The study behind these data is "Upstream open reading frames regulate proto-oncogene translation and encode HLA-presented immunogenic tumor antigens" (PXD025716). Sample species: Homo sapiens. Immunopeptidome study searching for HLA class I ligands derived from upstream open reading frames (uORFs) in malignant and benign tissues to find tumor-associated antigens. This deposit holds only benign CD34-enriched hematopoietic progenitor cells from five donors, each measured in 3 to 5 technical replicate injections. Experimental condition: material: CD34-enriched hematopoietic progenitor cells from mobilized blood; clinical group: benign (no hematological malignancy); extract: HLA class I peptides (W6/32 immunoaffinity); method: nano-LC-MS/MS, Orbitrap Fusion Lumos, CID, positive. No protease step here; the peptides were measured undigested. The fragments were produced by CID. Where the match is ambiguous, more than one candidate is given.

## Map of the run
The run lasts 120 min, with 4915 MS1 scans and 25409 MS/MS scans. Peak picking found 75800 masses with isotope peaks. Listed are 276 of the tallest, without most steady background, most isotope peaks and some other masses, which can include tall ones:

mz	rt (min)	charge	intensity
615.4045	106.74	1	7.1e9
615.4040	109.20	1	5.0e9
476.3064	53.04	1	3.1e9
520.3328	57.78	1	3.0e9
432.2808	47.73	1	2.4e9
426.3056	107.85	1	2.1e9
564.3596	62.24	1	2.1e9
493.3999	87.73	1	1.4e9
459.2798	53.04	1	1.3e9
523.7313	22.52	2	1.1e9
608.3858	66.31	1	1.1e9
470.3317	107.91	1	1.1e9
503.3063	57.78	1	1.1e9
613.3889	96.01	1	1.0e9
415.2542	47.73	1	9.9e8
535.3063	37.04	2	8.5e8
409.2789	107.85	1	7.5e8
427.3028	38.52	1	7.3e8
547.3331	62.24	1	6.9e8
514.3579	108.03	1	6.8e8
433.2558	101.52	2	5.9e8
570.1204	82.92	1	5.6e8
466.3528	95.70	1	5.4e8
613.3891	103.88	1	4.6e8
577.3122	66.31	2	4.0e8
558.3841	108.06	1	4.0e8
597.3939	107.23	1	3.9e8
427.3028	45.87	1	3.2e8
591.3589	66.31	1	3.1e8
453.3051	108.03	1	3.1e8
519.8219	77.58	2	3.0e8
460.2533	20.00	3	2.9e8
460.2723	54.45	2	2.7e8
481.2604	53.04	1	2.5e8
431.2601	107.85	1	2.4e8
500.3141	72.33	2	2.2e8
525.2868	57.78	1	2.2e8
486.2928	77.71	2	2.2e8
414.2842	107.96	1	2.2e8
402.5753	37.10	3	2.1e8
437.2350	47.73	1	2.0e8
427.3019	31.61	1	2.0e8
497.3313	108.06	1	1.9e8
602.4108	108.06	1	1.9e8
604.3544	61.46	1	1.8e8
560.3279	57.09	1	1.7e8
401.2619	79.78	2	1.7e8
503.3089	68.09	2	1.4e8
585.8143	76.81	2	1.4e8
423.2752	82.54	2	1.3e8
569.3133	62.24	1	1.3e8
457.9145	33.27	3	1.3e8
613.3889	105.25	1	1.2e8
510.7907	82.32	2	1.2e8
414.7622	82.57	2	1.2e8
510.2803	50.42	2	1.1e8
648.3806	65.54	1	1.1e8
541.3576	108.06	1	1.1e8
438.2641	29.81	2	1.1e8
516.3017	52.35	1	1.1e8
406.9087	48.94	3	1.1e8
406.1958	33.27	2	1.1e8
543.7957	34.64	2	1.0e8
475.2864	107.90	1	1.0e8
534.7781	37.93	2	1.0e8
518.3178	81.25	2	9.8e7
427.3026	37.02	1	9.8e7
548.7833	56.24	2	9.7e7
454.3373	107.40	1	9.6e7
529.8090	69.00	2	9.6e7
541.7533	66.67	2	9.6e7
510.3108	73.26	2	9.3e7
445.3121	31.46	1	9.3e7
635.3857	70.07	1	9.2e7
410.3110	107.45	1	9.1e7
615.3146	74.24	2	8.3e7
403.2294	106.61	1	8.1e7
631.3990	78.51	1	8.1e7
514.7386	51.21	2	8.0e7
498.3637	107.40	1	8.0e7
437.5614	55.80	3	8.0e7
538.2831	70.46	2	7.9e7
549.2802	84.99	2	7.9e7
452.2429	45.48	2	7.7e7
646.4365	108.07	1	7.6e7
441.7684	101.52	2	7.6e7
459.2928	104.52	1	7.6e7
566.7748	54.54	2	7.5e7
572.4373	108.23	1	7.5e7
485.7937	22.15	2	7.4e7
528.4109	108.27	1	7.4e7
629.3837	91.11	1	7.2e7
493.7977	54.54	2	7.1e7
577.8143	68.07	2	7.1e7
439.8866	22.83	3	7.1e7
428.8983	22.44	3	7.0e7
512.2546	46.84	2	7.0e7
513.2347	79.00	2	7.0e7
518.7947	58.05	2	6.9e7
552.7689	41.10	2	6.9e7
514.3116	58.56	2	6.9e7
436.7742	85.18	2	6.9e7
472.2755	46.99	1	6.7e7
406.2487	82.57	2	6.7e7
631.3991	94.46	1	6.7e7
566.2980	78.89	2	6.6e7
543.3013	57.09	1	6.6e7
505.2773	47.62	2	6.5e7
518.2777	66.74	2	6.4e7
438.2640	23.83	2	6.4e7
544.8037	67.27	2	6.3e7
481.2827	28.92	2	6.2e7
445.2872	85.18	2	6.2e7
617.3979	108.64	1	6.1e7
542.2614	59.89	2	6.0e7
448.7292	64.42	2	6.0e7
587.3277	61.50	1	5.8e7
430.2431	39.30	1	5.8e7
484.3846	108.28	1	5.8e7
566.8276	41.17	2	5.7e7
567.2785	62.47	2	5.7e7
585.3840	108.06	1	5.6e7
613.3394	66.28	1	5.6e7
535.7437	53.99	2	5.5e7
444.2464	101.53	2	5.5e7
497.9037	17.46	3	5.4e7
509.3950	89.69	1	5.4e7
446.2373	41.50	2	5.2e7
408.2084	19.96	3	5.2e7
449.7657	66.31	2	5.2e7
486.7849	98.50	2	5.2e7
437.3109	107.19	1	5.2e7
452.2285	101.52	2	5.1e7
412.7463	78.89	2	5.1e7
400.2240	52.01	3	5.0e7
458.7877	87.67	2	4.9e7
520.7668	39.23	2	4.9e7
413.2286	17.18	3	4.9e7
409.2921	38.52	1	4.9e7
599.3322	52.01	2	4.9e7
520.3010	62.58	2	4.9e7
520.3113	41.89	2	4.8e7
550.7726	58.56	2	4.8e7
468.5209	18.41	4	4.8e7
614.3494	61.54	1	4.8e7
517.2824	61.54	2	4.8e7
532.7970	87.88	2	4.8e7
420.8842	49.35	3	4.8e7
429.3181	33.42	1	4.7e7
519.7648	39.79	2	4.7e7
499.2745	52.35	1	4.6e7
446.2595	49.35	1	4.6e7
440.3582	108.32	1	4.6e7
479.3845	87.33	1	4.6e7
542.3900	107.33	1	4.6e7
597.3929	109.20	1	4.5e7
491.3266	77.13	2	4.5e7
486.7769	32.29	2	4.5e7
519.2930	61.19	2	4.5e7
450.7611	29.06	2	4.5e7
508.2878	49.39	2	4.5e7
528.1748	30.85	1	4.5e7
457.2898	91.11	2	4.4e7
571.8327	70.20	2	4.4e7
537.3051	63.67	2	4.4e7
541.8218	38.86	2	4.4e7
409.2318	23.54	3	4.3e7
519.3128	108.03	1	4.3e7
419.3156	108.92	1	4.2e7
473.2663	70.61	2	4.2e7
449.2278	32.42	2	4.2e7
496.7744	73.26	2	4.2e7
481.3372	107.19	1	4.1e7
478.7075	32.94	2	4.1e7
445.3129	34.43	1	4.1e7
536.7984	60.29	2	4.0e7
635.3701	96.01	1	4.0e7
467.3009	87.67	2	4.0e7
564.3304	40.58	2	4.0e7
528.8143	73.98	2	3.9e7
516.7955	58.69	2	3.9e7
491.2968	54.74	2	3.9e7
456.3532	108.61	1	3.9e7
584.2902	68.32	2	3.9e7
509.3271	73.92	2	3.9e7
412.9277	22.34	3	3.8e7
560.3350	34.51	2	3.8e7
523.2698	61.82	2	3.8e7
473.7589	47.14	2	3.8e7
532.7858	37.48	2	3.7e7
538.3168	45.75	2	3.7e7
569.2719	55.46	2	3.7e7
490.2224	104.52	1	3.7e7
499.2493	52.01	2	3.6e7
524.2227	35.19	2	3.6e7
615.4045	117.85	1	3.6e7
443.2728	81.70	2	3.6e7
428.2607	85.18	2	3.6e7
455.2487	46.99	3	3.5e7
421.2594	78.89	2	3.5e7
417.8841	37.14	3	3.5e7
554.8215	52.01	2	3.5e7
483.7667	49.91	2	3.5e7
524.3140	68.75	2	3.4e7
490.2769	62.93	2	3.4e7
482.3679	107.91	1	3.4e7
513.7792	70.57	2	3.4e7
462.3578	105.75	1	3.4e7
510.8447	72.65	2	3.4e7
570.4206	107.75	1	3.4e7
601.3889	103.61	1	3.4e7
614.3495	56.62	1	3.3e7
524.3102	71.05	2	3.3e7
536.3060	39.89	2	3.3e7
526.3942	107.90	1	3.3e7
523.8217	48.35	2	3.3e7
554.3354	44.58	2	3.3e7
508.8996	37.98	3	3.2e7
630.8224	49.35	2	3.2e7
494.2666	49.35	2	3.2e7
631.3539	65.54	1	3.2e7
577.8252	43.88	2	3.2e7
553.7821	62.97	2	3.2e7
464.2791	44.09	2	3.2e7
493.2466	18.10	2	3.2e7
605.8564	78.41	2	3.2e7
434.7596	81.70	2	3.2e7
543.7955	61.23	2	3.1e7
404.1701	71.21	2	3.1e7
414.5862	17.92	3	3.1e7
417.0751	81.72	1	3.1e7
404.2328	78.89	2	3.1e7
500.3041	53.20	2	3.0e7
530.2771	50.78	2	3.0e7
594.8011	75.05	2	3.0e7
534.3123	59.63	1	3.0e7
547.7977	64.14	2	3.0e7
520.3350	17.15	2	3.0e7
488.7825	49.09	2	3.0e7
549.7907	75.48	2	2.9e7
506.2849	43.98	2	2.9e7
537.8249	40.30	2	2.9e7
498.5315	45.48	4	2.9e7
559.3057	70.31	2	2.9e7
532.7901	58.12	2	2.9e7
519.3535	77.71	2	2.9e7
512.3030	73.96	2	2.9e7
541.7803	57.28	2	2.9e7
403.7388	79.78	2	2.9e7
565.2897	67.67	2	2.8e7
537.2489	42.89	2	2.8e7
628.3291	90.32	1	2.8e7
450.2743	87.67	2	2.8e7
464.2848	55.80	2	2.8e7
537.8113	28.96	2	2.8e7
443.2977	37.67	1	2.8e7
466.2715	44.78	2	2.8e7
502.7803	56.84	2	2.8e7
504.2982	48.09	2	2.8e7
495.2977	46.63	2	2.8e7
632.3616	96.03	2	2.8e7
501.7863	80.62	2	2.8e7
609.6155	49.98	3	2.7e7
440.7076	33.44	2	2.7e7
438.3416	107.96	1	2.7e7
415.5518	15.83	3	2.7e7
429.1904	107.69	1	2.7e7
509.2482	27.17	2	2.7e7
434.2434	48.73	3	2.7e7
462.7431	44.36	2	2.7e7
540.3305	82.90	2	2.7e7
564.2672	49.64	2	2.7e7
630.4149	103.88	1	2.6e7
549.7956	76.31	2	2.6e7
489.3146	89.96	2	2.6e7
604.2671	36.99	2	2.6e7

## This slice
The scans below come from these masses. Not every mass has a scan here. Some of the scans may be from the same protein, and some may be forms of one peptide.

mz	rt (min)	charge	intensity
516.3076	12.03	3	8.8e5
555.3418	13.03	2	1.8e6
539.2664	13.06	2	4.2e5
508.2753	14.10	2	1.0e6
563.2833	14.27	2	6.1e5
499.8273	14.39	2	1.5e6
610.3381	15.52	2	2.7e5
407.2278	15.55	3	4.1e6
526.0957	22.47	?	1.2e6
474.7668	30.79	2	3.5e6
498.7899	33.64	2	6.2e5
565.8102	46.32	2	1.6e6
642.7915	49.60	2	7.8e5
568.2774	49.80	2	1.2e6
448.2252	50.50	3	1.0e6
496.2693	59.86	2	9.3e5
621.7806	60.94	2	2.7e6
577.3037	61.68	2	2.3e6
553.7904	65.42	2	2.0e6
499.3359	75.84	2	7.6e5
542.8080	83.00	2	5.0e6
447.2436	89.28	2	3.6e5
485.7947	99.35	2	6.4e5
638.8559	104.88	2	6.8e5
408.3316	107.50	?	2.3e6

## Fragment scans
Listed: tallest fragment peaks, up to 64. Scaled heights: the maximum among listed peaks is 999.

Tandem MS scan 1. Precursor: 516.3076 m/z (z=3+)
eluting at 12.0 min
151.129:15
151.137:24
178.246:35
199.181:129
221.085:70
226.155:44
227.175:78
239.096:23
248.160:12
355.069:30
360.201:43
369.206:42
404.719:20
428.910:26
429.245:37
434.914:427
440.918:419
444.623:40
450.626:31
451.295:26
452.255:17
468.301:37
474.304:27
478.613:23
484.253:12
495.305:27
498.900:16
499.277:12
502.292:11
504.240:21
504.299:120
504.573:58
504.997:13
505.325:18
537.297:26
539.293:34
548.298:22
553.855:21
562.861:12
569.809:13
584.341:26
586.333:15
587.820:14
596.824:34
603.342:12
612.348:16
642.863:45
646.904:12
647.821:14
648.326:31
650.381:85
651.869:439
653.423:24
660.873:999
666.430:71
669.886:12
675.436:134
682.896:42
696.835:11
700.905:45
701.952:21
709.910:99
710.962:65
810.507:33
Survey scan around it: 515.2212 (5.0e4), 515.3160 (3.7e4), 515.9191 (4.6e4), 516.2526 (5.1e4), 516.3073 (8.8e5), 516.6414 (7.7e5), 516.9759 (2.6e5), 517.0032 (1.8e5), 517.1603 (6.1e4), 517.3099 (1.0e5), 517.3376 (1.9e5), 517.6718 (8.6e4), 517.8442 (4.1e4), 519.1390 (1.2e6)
Labelled peaks:
199.18 → a2
226.16 → internal PK
227.18 → b2
248.16 → y2
360.20 → y6-H2O++
369.21 → y6++
440.92 → y11+++
478.61 → y12+++
484.25 → y8++
495.31 → y4-H2O
539.29 → y9-H2O++
548.30 → y9++
584.34 → internal PKKTE
586.33 → b10++
603.34 → y10-H2O++
612.35 → y10++
650.38 → y5
651.87 → y11-H2O++
660.87 → y11++
700.91 → b12++
810.51 → b7
Top candidate: LLPKKTESHHKTK [98%]

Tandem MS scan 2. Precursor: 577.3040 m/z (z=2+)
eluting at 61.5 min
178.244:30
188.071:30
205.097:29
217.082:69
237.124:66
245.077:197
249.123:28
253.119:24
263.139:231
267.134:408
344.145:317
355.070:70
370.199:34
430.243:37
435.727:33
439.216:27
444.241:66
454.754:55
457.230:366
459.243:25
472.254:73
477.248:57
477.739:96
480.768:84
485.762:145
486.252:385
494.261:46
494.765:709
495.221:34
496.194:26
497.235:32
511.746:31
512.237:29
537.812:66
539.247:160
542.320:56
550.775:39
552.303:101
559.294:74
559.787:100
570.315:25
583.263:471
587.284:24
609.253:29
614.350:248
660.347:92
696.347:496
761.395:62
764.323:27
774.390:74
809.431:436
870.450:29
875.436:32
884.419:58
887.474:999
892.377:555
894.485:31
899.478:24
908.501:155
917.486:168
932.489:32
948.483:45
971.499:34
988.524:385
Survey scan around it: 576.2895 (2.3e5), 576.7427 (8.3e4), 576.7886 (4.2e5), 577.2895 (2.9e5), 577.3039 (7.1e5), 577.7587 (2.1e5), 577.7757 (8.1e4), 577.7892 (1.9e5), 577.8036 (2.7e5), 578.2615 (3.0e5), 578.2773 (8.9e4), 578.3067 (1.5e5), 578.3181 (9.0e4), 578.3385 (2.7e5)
Labelled peaks:
249.12 → y2-H2O
267.13 → y2
435.73 → b7-NH3++
444.24 → b7++
485.76 → b8-H2O++
486.25 → b8-NH3++
494.26 → y4
494.77 → b8++
660.35 → b5
774.39 → b6
870.45 → b7-NH3
884.42 → y7
887.47 → b7
971.50 → b8-NH3
988.52 → b8
Top candidate: LRFNENITF [99%]

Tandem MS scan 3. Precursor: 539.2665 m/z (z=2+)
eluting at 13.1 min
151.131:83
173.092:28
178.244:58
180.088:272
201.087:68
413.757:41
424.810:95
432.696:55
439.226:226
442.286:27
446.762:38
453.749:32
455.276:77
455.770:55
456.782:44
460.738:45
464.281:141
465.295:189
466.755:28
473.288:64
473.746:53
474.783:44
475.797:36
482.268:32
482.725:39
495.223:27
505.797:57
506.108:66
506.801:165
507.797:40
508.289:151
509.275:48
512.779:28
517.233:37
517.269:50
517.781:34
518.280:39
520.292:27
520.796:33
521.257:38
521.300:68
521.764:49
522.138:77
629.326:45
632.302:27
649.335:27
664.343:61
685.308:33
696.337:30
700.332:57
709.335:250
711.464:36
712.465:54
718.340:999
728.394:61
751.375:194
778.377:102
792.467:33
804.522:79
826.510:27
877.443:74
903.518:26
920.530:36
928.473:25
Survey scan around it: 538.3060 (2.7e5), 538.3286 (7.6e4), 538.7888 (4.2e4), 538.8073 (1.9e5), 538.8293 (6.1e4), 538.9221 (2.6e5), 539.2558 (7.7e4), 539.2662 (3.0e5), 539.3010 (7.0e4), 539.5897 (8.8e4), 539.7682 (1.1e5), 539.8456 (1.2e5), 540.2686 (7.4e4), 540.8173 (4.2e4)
Labelled peaks:
173.09 → a2
201.09 → b2
439.23 → y7++
520.29 → y4
632.30 → y5-NH3
649.34 → y5
778.38 → y6
877.44 → y7
928.47 → b8
Top candidate: AEVEENKKM [90%]

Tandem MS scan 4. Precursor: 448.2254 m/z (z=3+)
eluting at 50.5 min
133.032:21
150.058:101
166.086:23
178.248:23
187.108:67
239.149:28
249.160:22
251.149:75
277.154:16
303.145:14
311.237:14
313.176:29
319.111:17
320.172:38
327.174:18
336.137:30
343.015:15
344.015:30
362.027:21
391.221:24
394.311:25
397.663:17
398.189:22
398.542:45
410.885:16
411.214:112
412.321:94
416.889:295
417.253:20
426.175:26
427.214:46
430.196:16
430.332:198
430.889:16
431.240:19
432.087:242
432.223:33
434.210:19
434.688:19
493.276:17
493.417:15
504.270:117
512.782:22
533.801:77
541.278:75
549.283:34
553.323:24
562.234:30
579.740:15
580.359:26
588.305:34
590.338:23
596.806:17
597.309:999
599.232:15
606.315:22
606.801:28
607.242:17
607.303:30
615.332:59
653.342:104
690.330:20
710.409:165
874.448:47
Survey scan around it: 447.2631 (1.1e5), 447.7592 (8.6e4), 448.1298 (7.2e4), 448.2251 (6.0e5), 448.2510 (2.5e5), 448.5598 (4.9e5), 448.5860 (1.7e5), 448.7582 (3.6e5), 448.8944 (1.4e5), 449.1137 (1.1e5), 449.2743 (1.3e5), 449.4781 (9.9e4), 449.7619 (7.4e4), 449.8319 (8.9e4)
Labelled peaks:
150.06 → y1
303.15 → b2-NH3
320.17 → b2
327.17 → b5++
336.14 → y2
391.22 → b6++
504.27 → b8++
541.28 → internal KPEW
562.23 → y4
588.31 → b9-H2O++
597.31 → b9++
653.34 → b5
690.33 → y5
Top candidate: YRYGIKPEWM [99%]

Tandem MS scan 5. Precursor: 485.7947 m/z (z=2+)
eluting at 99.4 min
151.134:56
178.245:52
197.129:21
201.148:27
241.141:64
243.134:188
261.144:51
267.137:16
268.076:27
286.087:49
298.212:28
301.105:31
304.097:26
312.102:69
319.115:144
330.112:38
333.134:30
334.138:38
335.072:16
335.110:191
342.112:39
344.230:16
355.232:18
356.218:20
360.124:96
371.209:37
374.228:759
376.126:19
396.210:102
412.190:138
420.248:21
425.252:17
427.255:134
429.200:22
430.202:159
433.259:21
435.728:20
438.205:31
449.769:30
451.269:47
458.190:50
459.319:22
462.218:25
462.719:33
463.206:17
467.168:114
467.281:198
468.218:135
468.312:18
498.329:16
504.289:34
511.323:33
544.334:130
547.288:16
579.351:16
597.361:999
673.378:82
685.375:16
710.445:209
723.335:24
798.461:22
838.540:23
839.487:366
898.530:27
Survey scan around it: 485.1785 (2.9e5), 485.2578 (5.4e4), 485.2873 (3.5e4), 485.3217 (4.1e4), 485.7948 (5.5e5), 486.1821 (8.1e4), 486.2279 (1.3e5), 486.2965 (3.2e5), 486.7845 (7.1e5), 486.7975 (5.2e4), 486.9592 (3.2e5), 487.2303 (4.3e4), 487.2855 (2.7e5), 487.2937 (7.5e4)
Labelled peaks:
243.13 → y2-H2O
261.14 → y2
298.21 → b3
356.22 → y3-H2O
374.23 → y3
427.26 → b4
544.33 → y5
579.35 → b6-H2O
597.36 → b6
673.38 → y6
710.45 → b7
839.49 → b8
Top candidate: ALLEGLLEL [99%]

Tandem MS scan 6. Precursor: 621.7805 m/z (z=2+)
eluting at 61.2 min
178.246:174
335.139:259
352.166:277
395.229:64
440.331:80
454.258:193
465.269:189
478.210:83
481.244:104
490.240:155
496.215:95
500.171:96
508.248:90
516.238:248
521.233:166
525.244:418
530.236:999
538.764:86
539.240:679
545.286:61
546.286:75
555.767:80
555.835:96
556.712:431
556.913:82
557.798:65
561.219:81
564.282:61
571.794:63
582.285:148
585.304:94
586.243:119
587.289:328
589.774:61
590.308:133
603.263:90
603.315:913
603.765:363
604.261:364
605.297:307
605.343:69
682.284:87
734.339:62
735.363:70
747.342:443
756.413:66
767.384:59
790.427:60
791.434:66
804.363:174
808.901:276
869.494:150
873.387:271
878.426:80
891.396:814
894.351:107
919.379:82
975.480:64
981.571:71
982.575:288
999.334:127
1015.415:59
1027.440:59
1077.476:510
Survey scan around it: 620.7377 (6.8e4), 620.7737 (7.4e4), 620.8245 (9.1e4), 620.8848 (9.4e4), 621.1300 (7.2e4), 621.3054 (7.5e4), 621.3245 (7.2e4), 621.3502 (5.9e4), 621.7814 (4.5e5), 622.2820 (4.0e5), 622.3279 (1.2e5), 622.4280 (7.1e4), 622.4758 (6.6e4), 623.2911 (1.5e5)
Labelled peaks:
352.17 → y2
478.21 → y4-H2O
490.24 → b4
496.22 → y4
530.24 → b5-NH3
539.24 → b10++
747.34 → b7
804.36 → b8
873.39 → b9-H2O
891.40 → b9
1015.42 → y9
1077.48 → b10
Top candidate: ARFDGAEGSWF [99%]

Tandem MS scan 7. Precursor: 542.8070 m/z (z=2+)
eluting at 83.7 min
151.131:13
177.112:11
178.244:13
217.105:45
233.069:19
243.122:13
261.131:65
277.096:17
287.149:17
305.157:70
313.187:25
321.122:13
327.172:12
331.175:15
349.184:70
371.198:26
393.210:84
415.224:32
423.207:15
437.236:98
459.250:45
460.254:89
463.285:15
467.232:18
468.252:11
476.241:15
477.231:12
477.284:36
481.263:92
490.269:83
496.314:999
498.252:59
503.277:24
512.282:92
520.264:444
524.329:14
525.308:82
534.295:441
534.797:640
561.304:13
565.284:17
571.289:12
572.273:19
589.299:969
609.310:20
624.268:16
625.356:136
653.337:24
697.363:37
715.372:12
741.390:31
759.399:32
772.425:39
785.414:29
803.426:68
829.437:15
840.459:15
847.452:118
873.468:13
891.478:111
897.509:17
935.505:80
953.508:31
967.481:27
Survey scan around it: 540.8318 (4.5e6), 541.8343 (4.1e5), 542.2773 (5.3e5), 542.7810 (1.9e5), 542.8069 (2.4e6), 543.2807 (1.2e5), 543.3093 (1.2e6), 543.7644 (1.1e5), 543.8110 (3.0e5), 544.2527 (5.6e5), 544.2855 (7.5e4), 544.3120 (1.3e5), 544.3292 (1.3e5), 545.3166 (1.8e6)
Labelled peaks:
313.19 → b3
460.25 → b4
496.31 → y5
534.30 → precursor-NH3++
561.30 → a5
571.29 → b5-H2O
572.27 → b5-NH3
589.30 → b5
625.36 → y6
772.43 → y7
935.51 → b9-H2O
953.51 → b9
Top candidate: ALQFEPGPLL [90%]

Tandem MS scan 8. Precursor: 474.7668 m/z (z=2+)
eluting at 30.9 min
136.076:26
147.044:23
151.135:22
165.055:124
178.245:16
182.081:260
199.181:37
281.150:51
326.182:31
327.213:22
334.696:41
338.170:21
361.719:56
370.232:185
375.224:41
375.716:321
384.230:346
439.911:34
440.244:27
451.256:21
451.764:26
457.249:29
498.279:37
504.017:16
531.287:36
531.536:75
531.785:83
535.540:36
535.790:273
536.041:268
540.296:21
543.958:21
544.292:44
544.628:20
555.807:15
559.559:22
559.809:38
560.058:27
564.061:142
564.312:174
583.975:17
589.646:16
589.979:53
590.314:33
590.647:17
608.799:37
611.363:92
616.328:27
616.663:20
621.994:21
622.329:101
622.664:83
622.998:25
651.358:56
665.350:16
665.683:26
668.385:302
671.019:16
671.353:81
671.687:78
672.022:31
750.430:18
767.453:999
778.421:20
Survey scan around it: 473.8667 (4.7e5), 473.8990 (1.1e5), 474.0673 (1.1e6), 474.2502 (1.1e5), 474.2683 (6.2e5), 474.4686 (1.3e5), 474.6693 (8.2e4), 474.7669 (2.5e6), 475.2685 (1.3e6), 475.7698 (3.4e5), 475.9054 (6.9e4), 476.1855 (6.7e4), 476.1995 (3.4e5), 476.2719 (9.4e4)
Labelled peaks:
136.08 → imm Y
182.08 → y1
281.15 → y2
326.18 → b7-NH3++
327.21 → b3
334.70 → b7++
338.17 → y3
375.22 → b8-H2O++
375.72 → b8-NH3++
451.26 → y4
498.28 → b5
611.36 → b6
651.36 → b7-NH3
668.39 → b7
750.43 → b8-NH3
767.45 → b8
778.42 → y7
Top candidate: VARGNLGVY [99%]

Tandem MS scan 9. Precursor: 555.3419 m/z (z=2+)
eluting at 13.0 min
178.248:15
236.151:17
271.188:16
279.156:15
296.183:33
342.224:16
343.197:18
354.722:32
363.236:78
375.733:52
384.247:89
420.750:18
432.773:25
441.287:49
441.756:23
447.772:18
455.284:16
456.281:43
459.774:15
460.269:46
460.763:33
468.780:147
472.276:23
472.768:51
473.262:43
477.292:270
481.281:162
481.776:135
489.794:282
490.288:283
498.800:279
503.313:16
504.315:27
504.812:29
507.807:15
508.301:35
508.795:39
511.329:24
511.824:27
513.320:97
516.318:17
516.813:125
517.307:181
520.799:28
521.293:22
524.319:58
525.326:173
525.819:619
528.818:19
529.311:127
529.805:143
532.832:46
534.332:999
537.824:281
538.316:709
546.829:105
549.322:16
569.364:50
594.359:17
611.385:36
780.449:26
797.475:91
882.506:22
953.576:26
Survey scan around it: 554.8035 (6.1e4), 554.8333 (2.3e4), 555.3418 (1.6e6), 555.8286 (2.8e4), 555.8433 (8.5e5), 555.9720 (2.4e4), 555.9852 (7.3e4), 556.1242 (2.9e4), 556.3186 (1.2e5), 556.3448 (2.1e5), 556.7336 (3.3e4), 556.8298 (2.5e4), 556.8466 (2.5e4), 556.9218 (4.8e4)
Labelled peaks:
296.18 → b2-NH3
343.20 → y3
375.73 → b6-NH3++
384.25 → b3
432.77 → b7++
455.28 → b4
468.78 → y8-NH3++
477.29 → y8++
481.28 → b8-NH3++
489.79 → b8++
546.83 → precursor-NH3++
594.36 → b5-NH3
611.39 → b5
780.45 → y7-NH3
797.48 → y7
953.58 → y8
Top candidate: RRAARRPNL [99%]

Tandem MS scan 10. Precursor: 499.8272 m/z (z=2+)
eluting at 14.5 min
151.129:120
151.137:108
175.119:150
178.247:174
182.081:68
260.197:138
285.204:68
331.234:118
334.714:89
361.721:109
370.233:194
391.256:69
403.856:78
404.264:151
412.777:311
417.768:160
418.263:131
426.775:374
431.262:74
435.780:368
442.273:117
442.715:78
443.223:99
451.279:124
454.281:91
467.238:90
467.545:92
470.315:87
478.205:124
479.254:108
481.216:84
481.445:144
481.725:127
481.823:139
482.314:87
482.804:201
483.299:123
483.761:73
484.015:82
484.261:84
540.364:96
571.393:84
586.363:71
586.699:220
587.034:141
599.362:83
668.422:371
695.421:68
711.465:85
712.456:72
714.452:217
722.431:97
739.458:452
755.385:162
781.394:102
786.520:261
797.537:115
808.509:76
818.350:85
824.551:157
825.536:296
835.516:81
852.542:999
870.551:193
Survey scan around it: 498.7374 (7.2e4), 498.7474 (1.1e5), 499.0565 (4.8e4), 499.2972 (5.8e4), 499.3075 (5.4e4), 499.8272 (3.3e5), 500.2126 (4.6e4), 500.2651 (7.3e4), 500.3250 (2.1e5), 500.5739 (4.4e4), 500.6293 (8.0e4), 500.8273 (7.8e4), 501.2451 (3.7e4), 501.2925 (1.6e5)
Labelled peaks:
260.20 → y2
285.20 → b2
331.23 → y3
334.71 → b6++
361.72 → b7-NH3++
370.23 → b7++
417.77 → b8-H2O++
418.26 → b8-NH3++
426.78 → b8++
435.78 → y8++
540.36 → b5
668.42 → b6
711.47 → a7
714.45 → y7
722.43 → b7-NH3
739.46 → b7
824.55 → a8
835.52 → b8-NH3
852.54 → b8
870.55 → y8
Top candidate: KRAALQALK [99%]

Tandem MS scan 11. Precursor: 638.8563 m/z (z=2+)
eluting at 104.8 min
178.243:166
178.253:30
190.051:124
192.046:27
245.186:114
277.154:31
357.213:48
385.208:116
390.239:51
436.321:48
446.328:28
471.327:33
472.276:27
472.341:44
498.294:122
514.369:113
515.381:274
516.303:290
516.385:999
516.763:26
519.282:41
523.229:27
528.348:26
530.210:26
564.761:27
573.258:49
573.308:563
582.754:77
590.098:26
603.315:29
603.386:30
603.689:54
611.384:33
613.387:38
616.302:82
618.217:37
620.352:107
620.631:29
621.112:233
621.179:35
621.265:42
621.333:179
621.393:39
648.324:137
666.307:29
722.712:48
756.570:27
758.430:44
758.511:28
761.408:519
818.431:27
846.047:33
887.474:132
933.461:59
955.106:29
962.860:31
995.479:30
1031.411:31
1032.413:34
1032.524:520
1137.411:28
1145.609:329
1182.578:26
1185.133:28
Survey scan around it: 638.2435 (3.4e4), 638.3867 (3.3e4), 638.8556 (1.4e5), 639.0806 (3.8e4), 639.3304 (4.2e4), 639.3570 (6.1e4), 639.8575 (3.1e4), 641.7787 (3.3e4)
Labelled peaks:
245.19 → y2
277.15 → b2
385.21 → internal IGDV
390.24 → b3
498.29 → y5-H2O
516.30 → y5
519.28 → b4
648.32 → b5
758.43 → y7
761.41 → b6
818.43 → b7
887.47 → y8
933.46 → b8
1032.52 → b9
1145.61 → b10
Top candidate: YLIEEIGDVLL [99%]

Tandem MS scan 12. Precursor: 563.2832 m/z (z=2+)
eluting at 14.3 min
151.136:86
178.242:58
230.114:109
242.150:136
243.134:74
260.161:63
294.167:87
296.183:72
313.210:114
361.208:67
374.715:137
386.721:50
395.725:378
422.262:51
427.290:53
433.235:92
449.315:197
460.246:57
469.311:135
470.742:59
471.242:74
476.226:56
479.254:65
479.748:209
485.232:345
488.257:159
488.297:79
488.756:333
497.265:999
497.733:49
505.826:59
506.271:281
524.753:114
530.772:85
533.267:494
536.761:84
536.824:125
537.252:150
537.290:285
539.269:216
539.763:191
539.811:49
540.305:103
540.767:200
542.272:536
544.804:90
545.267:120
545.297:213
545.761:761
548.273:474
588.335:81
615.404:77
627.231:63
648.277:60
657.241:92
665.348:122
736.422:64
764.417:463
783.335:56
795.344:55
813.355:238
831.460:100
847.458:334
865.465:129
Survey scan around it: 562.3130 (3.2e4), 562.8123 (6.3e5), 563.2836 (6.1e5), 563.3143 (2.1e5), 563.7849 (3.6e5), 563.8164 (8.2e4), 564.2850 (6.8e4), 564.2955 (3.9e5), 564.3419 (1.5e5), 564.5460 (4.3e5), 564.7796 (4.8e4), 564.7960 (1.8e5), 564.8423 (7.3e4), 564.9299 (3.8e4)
Labelled peaks:
296.18 → b2-NH3
313.21 → b2
386.72 → b6-H2O++
395.73 → b6++
460.25 → b7++
476.23 → y8-H2O++
479.75 → b8-H2O++
485.23 → y8++
488.76 → b8++
648.28 → y6-H2O
795.34 → y7-H2O
813.36 → y7
Top candidate: RRFSSREGM [99%]

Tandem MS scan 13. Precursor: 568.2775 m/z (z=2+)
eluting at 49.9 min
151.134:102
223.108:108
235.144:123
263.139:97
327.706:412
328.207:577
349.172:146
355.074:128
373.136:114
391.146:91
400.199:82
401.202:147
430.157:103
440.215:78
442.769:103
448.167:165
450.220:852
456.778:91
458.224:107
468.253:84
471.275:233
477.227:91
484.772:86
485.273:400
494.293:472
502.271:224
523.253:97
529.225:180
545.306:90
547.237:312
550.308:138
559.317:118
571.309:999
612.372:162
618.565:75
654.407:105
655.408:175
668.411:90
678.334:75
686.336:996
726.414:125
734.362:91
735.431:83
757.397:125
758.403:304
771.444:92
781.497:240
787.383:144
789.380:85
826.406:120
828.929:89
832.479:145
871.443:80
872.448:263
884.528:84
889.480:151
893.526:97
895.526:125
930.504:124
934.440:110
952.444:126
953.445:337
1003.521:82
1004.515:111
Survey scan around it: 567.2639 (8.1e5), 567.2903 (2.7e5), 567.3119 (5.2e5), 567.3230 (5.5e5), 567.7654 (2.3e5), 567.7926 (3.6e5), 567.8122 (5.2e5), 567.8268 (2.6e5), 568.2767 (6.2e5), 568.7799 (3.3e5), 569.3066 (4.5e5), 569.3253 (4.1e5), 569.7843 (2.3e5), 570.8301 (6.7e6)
Labelled peaks:
349.17 → y4
391.15 → internal DTSS
440.22 → b4-H2O
450.22 → y5
458.22 → b4
547.24 → y6-H2O
571.31 → b5
678.33 → y7
686.34 → b6
787.38 → b7
Top candidate: SLQELDTSSGV [90%]

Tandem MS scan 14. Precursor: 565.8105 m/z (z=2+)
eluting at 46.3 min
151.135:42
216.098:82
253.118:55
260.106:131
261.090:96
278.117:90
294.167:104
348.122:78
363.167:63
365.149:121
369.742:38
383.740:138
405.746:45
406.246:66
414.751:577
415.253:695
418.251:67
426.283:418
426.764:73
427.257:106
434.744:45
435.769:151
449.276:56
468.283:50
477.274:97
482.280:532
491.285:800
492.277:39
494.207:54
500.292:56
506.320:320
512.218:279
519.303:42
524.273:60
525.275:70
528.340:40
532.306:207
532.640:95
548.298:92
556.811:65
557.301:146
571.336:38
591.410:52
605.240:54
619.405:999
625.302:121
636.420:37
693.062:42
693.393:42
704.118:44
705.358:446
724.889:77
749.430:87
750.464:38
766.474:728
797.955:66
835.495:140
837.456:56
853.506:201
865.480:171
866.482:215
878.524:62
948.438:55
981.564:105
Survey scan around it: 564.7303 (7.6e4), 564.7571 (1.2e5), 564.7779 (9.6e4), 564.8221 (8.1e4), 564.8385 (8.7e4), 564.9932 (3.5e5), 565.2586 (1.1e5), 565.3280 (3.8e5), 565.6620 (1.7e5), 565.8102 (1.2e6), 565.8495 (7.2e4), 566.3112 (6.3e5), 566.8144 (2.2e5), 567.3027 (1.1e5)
Labelled peaks:
216.10 → internal SQ
260.11 → y2-H2O
261.09 → y2-NH3
278.12 → y2
294.17 → b2
348.12 → y3-NH3
363.17 → internal FSQ
365.15 → y3
383.74 → b6++
418.25 → b7-H2O++
427.26 → b7++
482.28 → b8-H2O++
491.29 → b8++
494.21 → y4-H2O
506.32 → b4
512.22 → y4
556.81 → precursor-H2O++
557.30 → precursor-NH3++
591.41 → a5
619.41 → b5
625.30 → y5
766.47 → b6
835.50 → b7-H2O
837.46 → y7
853.51 → b7
981.56 → b8
Top candidate: HRVLIFSQM [75%]; or HRVLLFSQM [25%]
Leucine and isoleucine cannot be told apart here.

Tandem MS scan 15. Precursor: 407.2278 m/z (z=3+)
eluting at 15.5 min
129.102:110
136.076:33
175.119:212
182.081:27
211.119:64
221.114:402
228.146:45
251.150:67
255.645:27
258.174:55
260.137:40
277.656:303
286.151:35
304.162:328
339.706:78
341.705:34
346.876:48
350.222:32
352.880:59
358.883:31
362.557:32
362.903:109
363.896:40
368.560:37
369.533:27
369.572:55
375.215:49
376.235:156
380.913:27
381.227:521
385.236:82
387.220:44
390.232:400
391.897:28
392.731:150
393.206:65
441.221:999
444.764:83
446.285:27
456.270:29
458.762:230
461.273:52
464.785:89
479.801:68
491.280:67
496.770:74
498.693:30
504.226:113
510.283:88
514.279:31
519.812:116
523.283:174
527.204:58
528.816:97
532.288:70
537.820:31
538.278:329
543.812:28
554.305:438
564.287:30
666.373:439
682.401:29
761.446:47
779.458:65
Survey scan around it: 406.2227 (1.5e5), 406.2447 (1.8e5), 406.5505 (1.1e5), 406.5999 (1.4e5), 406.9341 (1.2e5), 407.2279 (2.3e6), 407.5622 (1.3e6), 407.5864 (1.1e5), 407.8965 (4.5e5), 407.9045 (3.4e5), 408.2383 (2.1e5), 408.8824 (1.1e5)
Labelled peaks:
136.08 → imm Y
175.12 → y1
211.12 → b2-NH3
221.11 → y3++
228.15 → b2
251.15 → internal LH
277.66 → y4++
286.15 → y2-H2O
304.16 → y2
341.71 → y5++
375.22 → b3
381.23 → b6-H2O++
390.23 → b6++
441.22 → y3
458.76 → b7++
496.77 → y7++
510.28 → a4
514.28 → b8-H2O++
523.28 → b8++
538.28 → b4
554.31 → y4
666.37 → b5
682.40 → y5
761.45 → b6-H2O
779.46 → b6
Top candidate: ARFYKLHER [99%]

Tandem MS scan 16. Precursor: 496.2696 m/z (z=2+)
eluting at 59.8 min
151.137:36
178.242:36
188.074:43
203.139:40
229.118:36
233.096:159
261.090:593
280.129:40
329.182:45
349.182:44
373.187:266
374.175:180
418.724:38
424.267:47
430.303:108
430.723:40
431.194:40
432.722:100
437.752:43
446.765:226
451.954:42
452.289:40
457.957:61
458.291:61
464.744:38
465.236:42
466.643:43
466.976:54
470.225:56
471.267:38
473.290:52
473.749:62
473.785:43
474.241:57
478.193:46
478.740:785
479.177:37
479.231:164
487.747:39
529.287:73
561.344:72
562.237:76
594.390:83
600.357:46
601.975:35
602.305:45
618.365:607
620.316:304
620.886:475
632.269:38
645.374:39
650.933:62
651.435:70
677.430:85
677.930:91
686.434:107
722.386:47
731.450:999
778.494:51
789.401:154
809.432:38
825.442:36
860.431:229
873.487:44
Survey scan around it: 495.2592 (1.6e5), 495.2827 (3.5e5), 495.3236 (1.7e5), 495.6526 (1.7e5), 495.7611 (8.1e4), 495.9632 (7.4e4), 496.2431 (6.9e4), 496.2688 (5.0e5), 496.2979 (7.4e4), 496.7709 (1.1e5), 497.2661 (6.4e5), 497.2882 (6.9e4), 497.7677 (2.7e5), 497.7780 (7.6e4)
Labelled peaks:
203.14 → y2
233.10 → a2
261.09 → b2
374.18 → b3
430.30 → y4
430.72 → b8++
431.19 → b4
561.34 → y5
562.24 → b5
618.37 → y6
731.45 → y7
789.40 → b7
860.43 → b8
Top candidate: MEIGMKVAL [99%]

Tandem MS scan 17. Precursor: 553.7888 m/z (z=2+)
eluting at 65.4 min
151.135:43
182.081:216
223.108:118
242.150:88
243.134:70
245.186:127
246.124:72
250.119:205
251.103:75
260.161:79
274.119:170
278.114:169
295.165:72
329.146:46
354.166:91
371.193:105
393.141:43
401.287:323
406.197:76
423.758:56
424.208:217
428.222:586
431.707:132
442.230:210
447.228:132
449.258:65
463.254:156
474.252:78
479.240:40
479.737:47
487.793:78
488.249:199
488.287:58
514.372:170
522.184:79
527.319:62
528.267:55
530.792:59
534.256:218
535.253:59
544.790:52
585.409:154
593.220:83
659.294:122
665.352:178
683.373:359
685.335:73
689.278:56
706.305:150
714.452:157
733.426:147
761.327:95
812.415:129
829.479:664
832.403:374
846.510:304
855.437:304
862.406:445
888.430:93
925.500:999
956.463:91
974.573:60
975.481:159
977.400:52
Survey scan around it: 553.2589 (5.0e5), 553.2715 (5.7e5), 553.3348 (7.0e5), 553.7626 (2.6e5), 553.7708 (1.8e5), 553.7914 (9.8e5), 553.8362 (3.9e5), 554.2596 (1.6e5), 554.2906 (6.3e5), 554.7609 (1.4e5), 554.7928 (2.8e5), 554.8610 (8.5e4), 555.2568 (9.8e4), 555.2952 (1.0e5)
Labelled peaks:
182.08 → y1
295.17 → y2
329.15 → b3
371.19 → internal EQI
406.20 → y3-H2O
424.21 → y3
442.23 → b4
534.26 → y4-H2O
544.79 → precursor-H2O++
665.35 → y5
683.37 → b6
812.42 → b7
925.50 → b8
Top candidate: AEQIIQEIY [99%]
Apparently also in the isolation window: NYDEALRLL (2+), giving y2 245.19, b2 278.11, b3 393.14, y3 401.29, y4 514.37, b4 522.18, y5 585.41, b5 593.22, b6 706.31, y6 714.45, y7 829.48, b7 862.41

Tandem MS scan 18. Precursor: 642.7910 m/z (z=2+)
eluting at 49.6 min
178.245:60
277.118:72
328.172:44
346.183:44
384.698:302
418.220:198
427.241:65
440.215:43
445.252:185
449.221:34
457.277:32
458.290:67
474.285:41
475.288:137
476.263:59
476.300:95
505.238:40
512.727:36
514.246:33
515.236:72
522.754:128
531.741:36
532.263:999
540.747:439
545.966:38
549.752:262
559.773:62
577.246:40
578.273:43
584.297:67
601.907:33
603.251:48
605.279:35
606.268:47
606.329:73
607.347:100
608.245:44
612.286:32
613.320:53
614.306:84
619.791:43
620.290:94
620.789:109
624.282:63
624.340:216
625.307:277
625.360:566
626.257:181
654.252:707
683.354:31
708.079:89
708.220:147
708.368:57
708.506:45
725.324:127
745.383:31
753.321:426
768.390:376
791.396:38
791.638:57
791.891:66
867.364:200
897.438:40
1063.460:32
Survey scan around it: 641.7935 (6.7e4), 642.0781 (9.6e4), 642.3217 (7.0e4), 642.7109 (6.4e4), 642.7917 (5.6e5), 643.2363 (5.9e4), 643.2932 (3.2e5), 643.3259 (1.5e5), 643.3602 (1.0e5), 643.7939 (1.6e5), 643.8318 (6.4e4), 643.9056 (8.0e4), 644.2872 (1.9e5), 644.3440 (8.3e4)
Labelled peaks:
277.12 → internal EF
328.17 → internal NGR
384.70 → y6++
418.22 → y3
427.24 → internal VNGR
440.22 → y7-H2O++
449.22 → y7++
514.25 → y8-NH3++
515.24 → y4-NH3
522.75 → y8++
531.74 → b9-H2O++
532.26 → y4
540.75 → b9++
578.27 → y9-H2O++
614.31 → y5-NH3
626.26 → a5
654.25 → b5
725.32 → a6
753.32 → b6
768.39 → y6
867.36 → b7
897.44 → y7
1063.46 → b9-NH3
Top candidate: [-17.0265]-QEFEHVNGRW [99%]

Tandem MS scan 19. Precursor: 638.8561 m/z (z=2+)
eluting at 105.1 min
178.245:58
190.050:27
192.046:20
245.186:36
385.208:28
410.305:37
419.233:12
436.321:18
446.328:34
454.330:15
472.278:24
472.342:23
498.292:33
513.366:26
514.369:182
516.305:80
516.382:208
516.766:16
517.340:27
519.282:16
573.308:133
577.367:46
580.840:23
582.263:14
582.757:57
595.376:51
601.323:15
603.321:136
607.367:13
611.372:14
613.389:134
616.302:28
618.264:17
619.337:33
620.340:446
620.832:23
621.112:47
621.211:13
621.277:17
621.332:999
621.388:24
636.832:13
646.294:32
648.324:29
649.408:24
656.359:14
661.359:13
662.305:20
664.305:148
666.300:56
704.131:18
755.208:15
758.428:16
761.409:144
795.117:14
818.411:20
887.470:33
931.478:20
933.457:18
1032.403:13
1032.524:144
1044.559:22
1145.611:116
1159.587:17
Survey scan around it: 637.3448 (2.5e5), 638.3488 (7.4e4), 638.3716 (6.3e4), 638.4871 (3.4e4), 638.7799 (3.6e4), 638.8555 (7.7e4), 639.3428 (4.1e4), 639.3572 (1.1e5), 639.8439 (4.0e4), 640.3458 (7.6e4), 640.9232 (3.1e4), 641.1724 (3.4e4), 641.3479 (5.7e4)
The same precursor as scan 11 and at about the same time. Shared peaks include that scan's b6, b8, b9, b10, y2, y5, y7 and y8.
Labelled peaks:
245.19 → y2
498.29 → y5-H2O
516.31 → y5
519.28 → b4
611.37 → y6-H2O
648.32 → b5
758.43 → y7
761.41 → b6
887.47 → y8
933.46 → b8
1032.52 → b9
1145.61 → b10
Top candidate: YLIEEIGDVLL [99%]

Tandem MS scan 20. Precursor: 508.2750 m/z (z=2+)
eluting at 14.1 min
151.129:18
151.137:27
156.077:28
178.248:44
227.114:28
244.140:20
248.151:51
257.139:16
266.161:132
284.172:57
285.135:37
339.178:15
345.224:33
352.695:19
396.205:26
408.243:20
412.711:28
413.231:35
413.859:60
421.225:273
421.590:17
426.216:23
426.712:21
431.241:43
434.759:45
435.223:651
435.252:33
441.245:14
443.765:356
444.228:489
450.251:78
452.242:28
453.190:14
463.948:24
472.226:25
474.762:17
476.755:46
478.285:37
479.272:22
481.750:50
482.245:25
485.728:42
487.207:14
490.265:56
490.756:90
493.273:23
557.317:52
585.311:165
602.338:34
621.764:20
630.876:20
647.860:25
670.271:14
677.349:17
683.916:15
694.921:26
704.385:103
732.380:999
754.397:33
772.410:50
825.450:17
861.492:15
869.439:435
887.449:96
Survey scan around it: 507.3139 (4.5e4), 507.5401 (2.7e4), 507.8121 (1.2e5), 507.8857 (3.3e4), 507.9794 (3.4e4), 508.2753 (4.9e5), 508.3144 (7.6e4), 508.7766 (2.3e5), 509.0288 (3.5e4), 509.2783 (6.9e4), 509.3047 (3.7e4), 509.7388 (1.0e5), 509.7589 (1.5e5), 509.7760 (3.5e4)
Labelled peaks:
227.11 → b2-NH3
244.14 → b2
257.14 → internal FH-CO
266.16 → y2-H2O
284.17 → y2
285.14 → internal FH
413.23 → y3-H2O
426.22 → b8-H2O++
426.71 → b8-NH3++
431.24 → y3
435.22 → b8++
444.23 → a5
472.23 → b5
557.32 → a6
585.31 → b6
704.39 → a7
732.38 → b7
772.41 → y7
869.44 → b8
Top candidate: SRGGNIFHK [99%]

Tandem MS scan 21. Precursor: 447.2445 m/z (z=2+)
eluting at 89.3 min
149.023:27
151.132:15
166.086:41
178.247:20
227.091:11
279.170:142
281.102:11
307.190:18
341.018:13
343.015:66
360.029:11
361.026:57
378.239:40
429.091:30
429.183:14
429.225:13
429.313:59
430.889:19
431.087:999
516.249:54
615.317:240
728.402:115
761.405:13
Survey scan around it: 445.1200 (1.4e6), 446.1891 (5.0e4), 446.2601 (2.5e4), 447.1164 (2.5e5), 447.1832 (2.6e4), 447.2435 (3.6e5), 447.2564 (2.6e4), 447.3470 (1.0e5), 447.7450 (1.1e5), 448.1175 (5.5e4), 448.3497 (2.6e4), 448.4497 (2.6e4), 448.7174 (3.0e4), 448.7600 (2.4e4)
Labelled peaks:
166.09 → y1
279.17 → y2
378.24 → y3
516.25 → b5
615.32 → b6
728.40 → b7
Top candidate: AEIMAVLF [90%]

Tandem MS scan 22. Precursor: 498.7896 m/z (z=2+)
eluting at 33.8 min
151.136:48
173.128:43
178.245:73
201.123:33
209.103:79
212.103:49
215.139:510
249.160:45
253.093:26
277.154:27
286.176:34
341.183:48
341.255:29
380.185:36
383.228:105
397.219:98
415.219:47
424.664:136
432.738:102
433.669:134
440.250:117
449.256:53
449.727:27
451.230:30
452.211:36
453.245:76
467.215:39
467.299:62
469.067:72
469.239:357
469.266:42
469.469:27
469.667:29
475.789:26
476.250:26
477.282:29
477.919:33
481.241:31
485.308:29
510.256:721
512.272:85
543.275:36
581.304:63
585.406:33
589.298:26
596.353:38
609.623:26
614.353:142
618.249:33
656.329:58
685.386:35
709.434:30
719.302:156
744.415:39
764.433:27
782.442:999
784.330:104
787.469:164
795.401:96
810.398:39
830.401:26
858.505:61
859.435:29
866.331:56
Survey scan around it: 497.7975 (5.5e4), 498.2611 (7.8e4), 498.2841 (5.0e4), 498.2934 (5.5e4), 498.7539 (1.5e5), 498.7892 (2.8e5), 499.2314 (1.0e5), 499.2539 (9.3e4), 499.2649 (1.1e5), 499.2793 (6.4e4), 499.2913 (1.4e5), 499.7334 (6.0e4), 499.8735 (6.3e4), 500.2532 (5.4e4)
Labelled peaks:
215.14 → y2
286.18 → y3
341.26 → b3
383.23 → y4
440.25 → b9++
467.30 → b5-H2O
485.31 → b5
512.27 → y5
614.35 → b6
656.33 → y7
764.43 → b8-H2O
782.44 → b8
Top candidate: KVLGSEPAPV [99%]

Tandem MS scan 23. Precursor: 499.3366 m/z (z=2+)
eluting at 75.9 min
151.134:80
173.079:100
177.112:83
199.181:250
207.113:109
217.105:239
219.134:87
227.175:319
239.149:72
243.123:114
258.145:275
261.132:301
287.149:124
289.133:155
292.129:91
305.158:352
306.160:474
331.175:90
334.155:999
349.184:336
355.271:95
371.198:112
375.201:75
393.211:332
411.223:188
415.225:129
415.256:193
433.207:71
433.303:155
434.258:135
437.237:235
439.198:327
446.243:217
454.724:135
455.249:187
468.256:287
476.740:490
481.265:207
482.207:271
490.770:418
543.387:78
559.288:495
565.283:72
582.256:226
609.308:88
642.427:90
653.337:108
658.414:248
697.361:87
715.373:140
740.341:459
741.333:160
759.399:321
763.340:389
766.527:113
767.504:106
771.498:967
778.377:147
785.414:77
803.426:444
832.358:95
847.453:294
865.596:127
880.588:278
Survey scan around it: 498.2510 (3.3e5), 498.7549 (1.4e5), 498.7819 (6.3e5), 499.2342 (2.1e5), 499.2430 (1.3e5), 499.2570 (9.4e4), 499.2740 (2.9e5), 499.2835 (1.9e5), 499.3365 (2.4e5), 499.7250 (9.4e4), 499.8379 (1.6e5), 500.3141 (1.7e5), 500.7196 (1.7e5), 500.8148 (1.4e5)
Labelled peaks:
199.18 → a2
227.18 → b2
543.39 → y5
658.41 → y6
767.50 → b7
771.50 → y7
880.59 → b8
Top candidate: LLLDAKLLV [99%]

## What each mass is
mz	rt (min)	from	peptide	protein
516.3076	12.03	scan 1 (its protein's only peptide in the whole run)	LLPKKTESHHKTK	H2AC14 (rests on one peptide)
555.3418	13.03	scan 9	RRAARRPNL	MTA2
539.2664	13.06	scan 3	AEVEENKKM	CHD4
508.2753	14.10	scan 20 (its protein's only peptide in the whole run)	SRGGNIFHK	ICAM2 (rests on one peptide)
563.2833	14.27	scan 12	RRFSSREGM	DCAF11
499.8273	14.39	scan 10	KRAALQALK	CHMP4B (or a close relative)
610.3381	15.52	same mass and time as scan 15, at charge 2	ARFYKLHER	CORO1A (or a close relative)
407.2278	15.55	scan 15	ARFYKLHER	CORO1A (or a close relative)
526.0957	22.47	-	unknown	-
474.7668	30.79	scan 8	VARGNLGVY	CD2BP2
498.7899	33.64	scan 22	KVLGSEPAPV	PLEKHO2
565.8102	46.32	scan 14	HRVLIFSQM (I or L uncertain)	CHD4 (or a close relative)
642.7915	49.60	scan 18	[-17.0265]-QEFEHVNGRW	CHD4
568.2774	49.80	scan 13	SLQELDTSSGV	CORO1A
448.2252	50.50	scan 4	YRYGIKPEWM	CHD4 (or a close relative)
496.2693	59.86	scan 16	MEIGMKVAL	ILK
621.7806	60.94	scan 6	ARFDGAEGSWF	ARHGEF1
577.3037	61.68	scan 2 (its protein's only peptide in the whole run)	LRFNENITF	KIAA0513 (rests on one peptide)
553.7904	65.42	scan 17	AEQIIQEIY	TKT
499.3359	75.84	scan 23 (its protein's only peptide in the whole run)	LLLDAKLLV	NBAS (rests on one peptide)
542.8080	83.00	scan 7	ALQFEPGPLL	ARHGEF1
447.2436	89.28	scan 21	AEIMAVLF	TKT
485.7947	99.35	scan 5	ALLEGLLEL	CD2BP2
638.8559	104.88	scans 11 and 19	YLIEEIGDVLL	ARHGEF1
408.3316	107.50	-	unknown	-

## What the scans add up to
- Scans 3, 4, 14 and 18: 4 peptides of Chromodomain-helicase-DNA-binding protein 4 (CHD4, Q14839). These scans cover residues 613-622, 1067-1075, 1507-1516 and 1522-1530 of its 1912 residues. 2 of the peptides could also come from a close relative.
- Scans 5 and 8: 2 peptides of CD2 antigen cytoplasmic tail-binding protein 2 (CD2BP2, O95400). These scans cover residues 156-164 and 210-218 of its 341 residues.
- Scans 6, 7, 11 and 19: 3 peptides of Rho guanine nucleotide exchange factor 1 (ARHGEF1, Q92888). These scans cover residues 67-76 and 487-508 of its 912 residues.
- Scans 13 and 15: 2 peptides of Coronin-1A (CORO1A, P31146). These scans cover residues 260-270 and 335-343 of its 461 residues. 1 of the peptides could also come from a close relative.
- Scans 17 and 21: 2 peptides of Transketolase (TKT, P29401). These scans cover residues 45-52 and 267-275 of its 623 residues.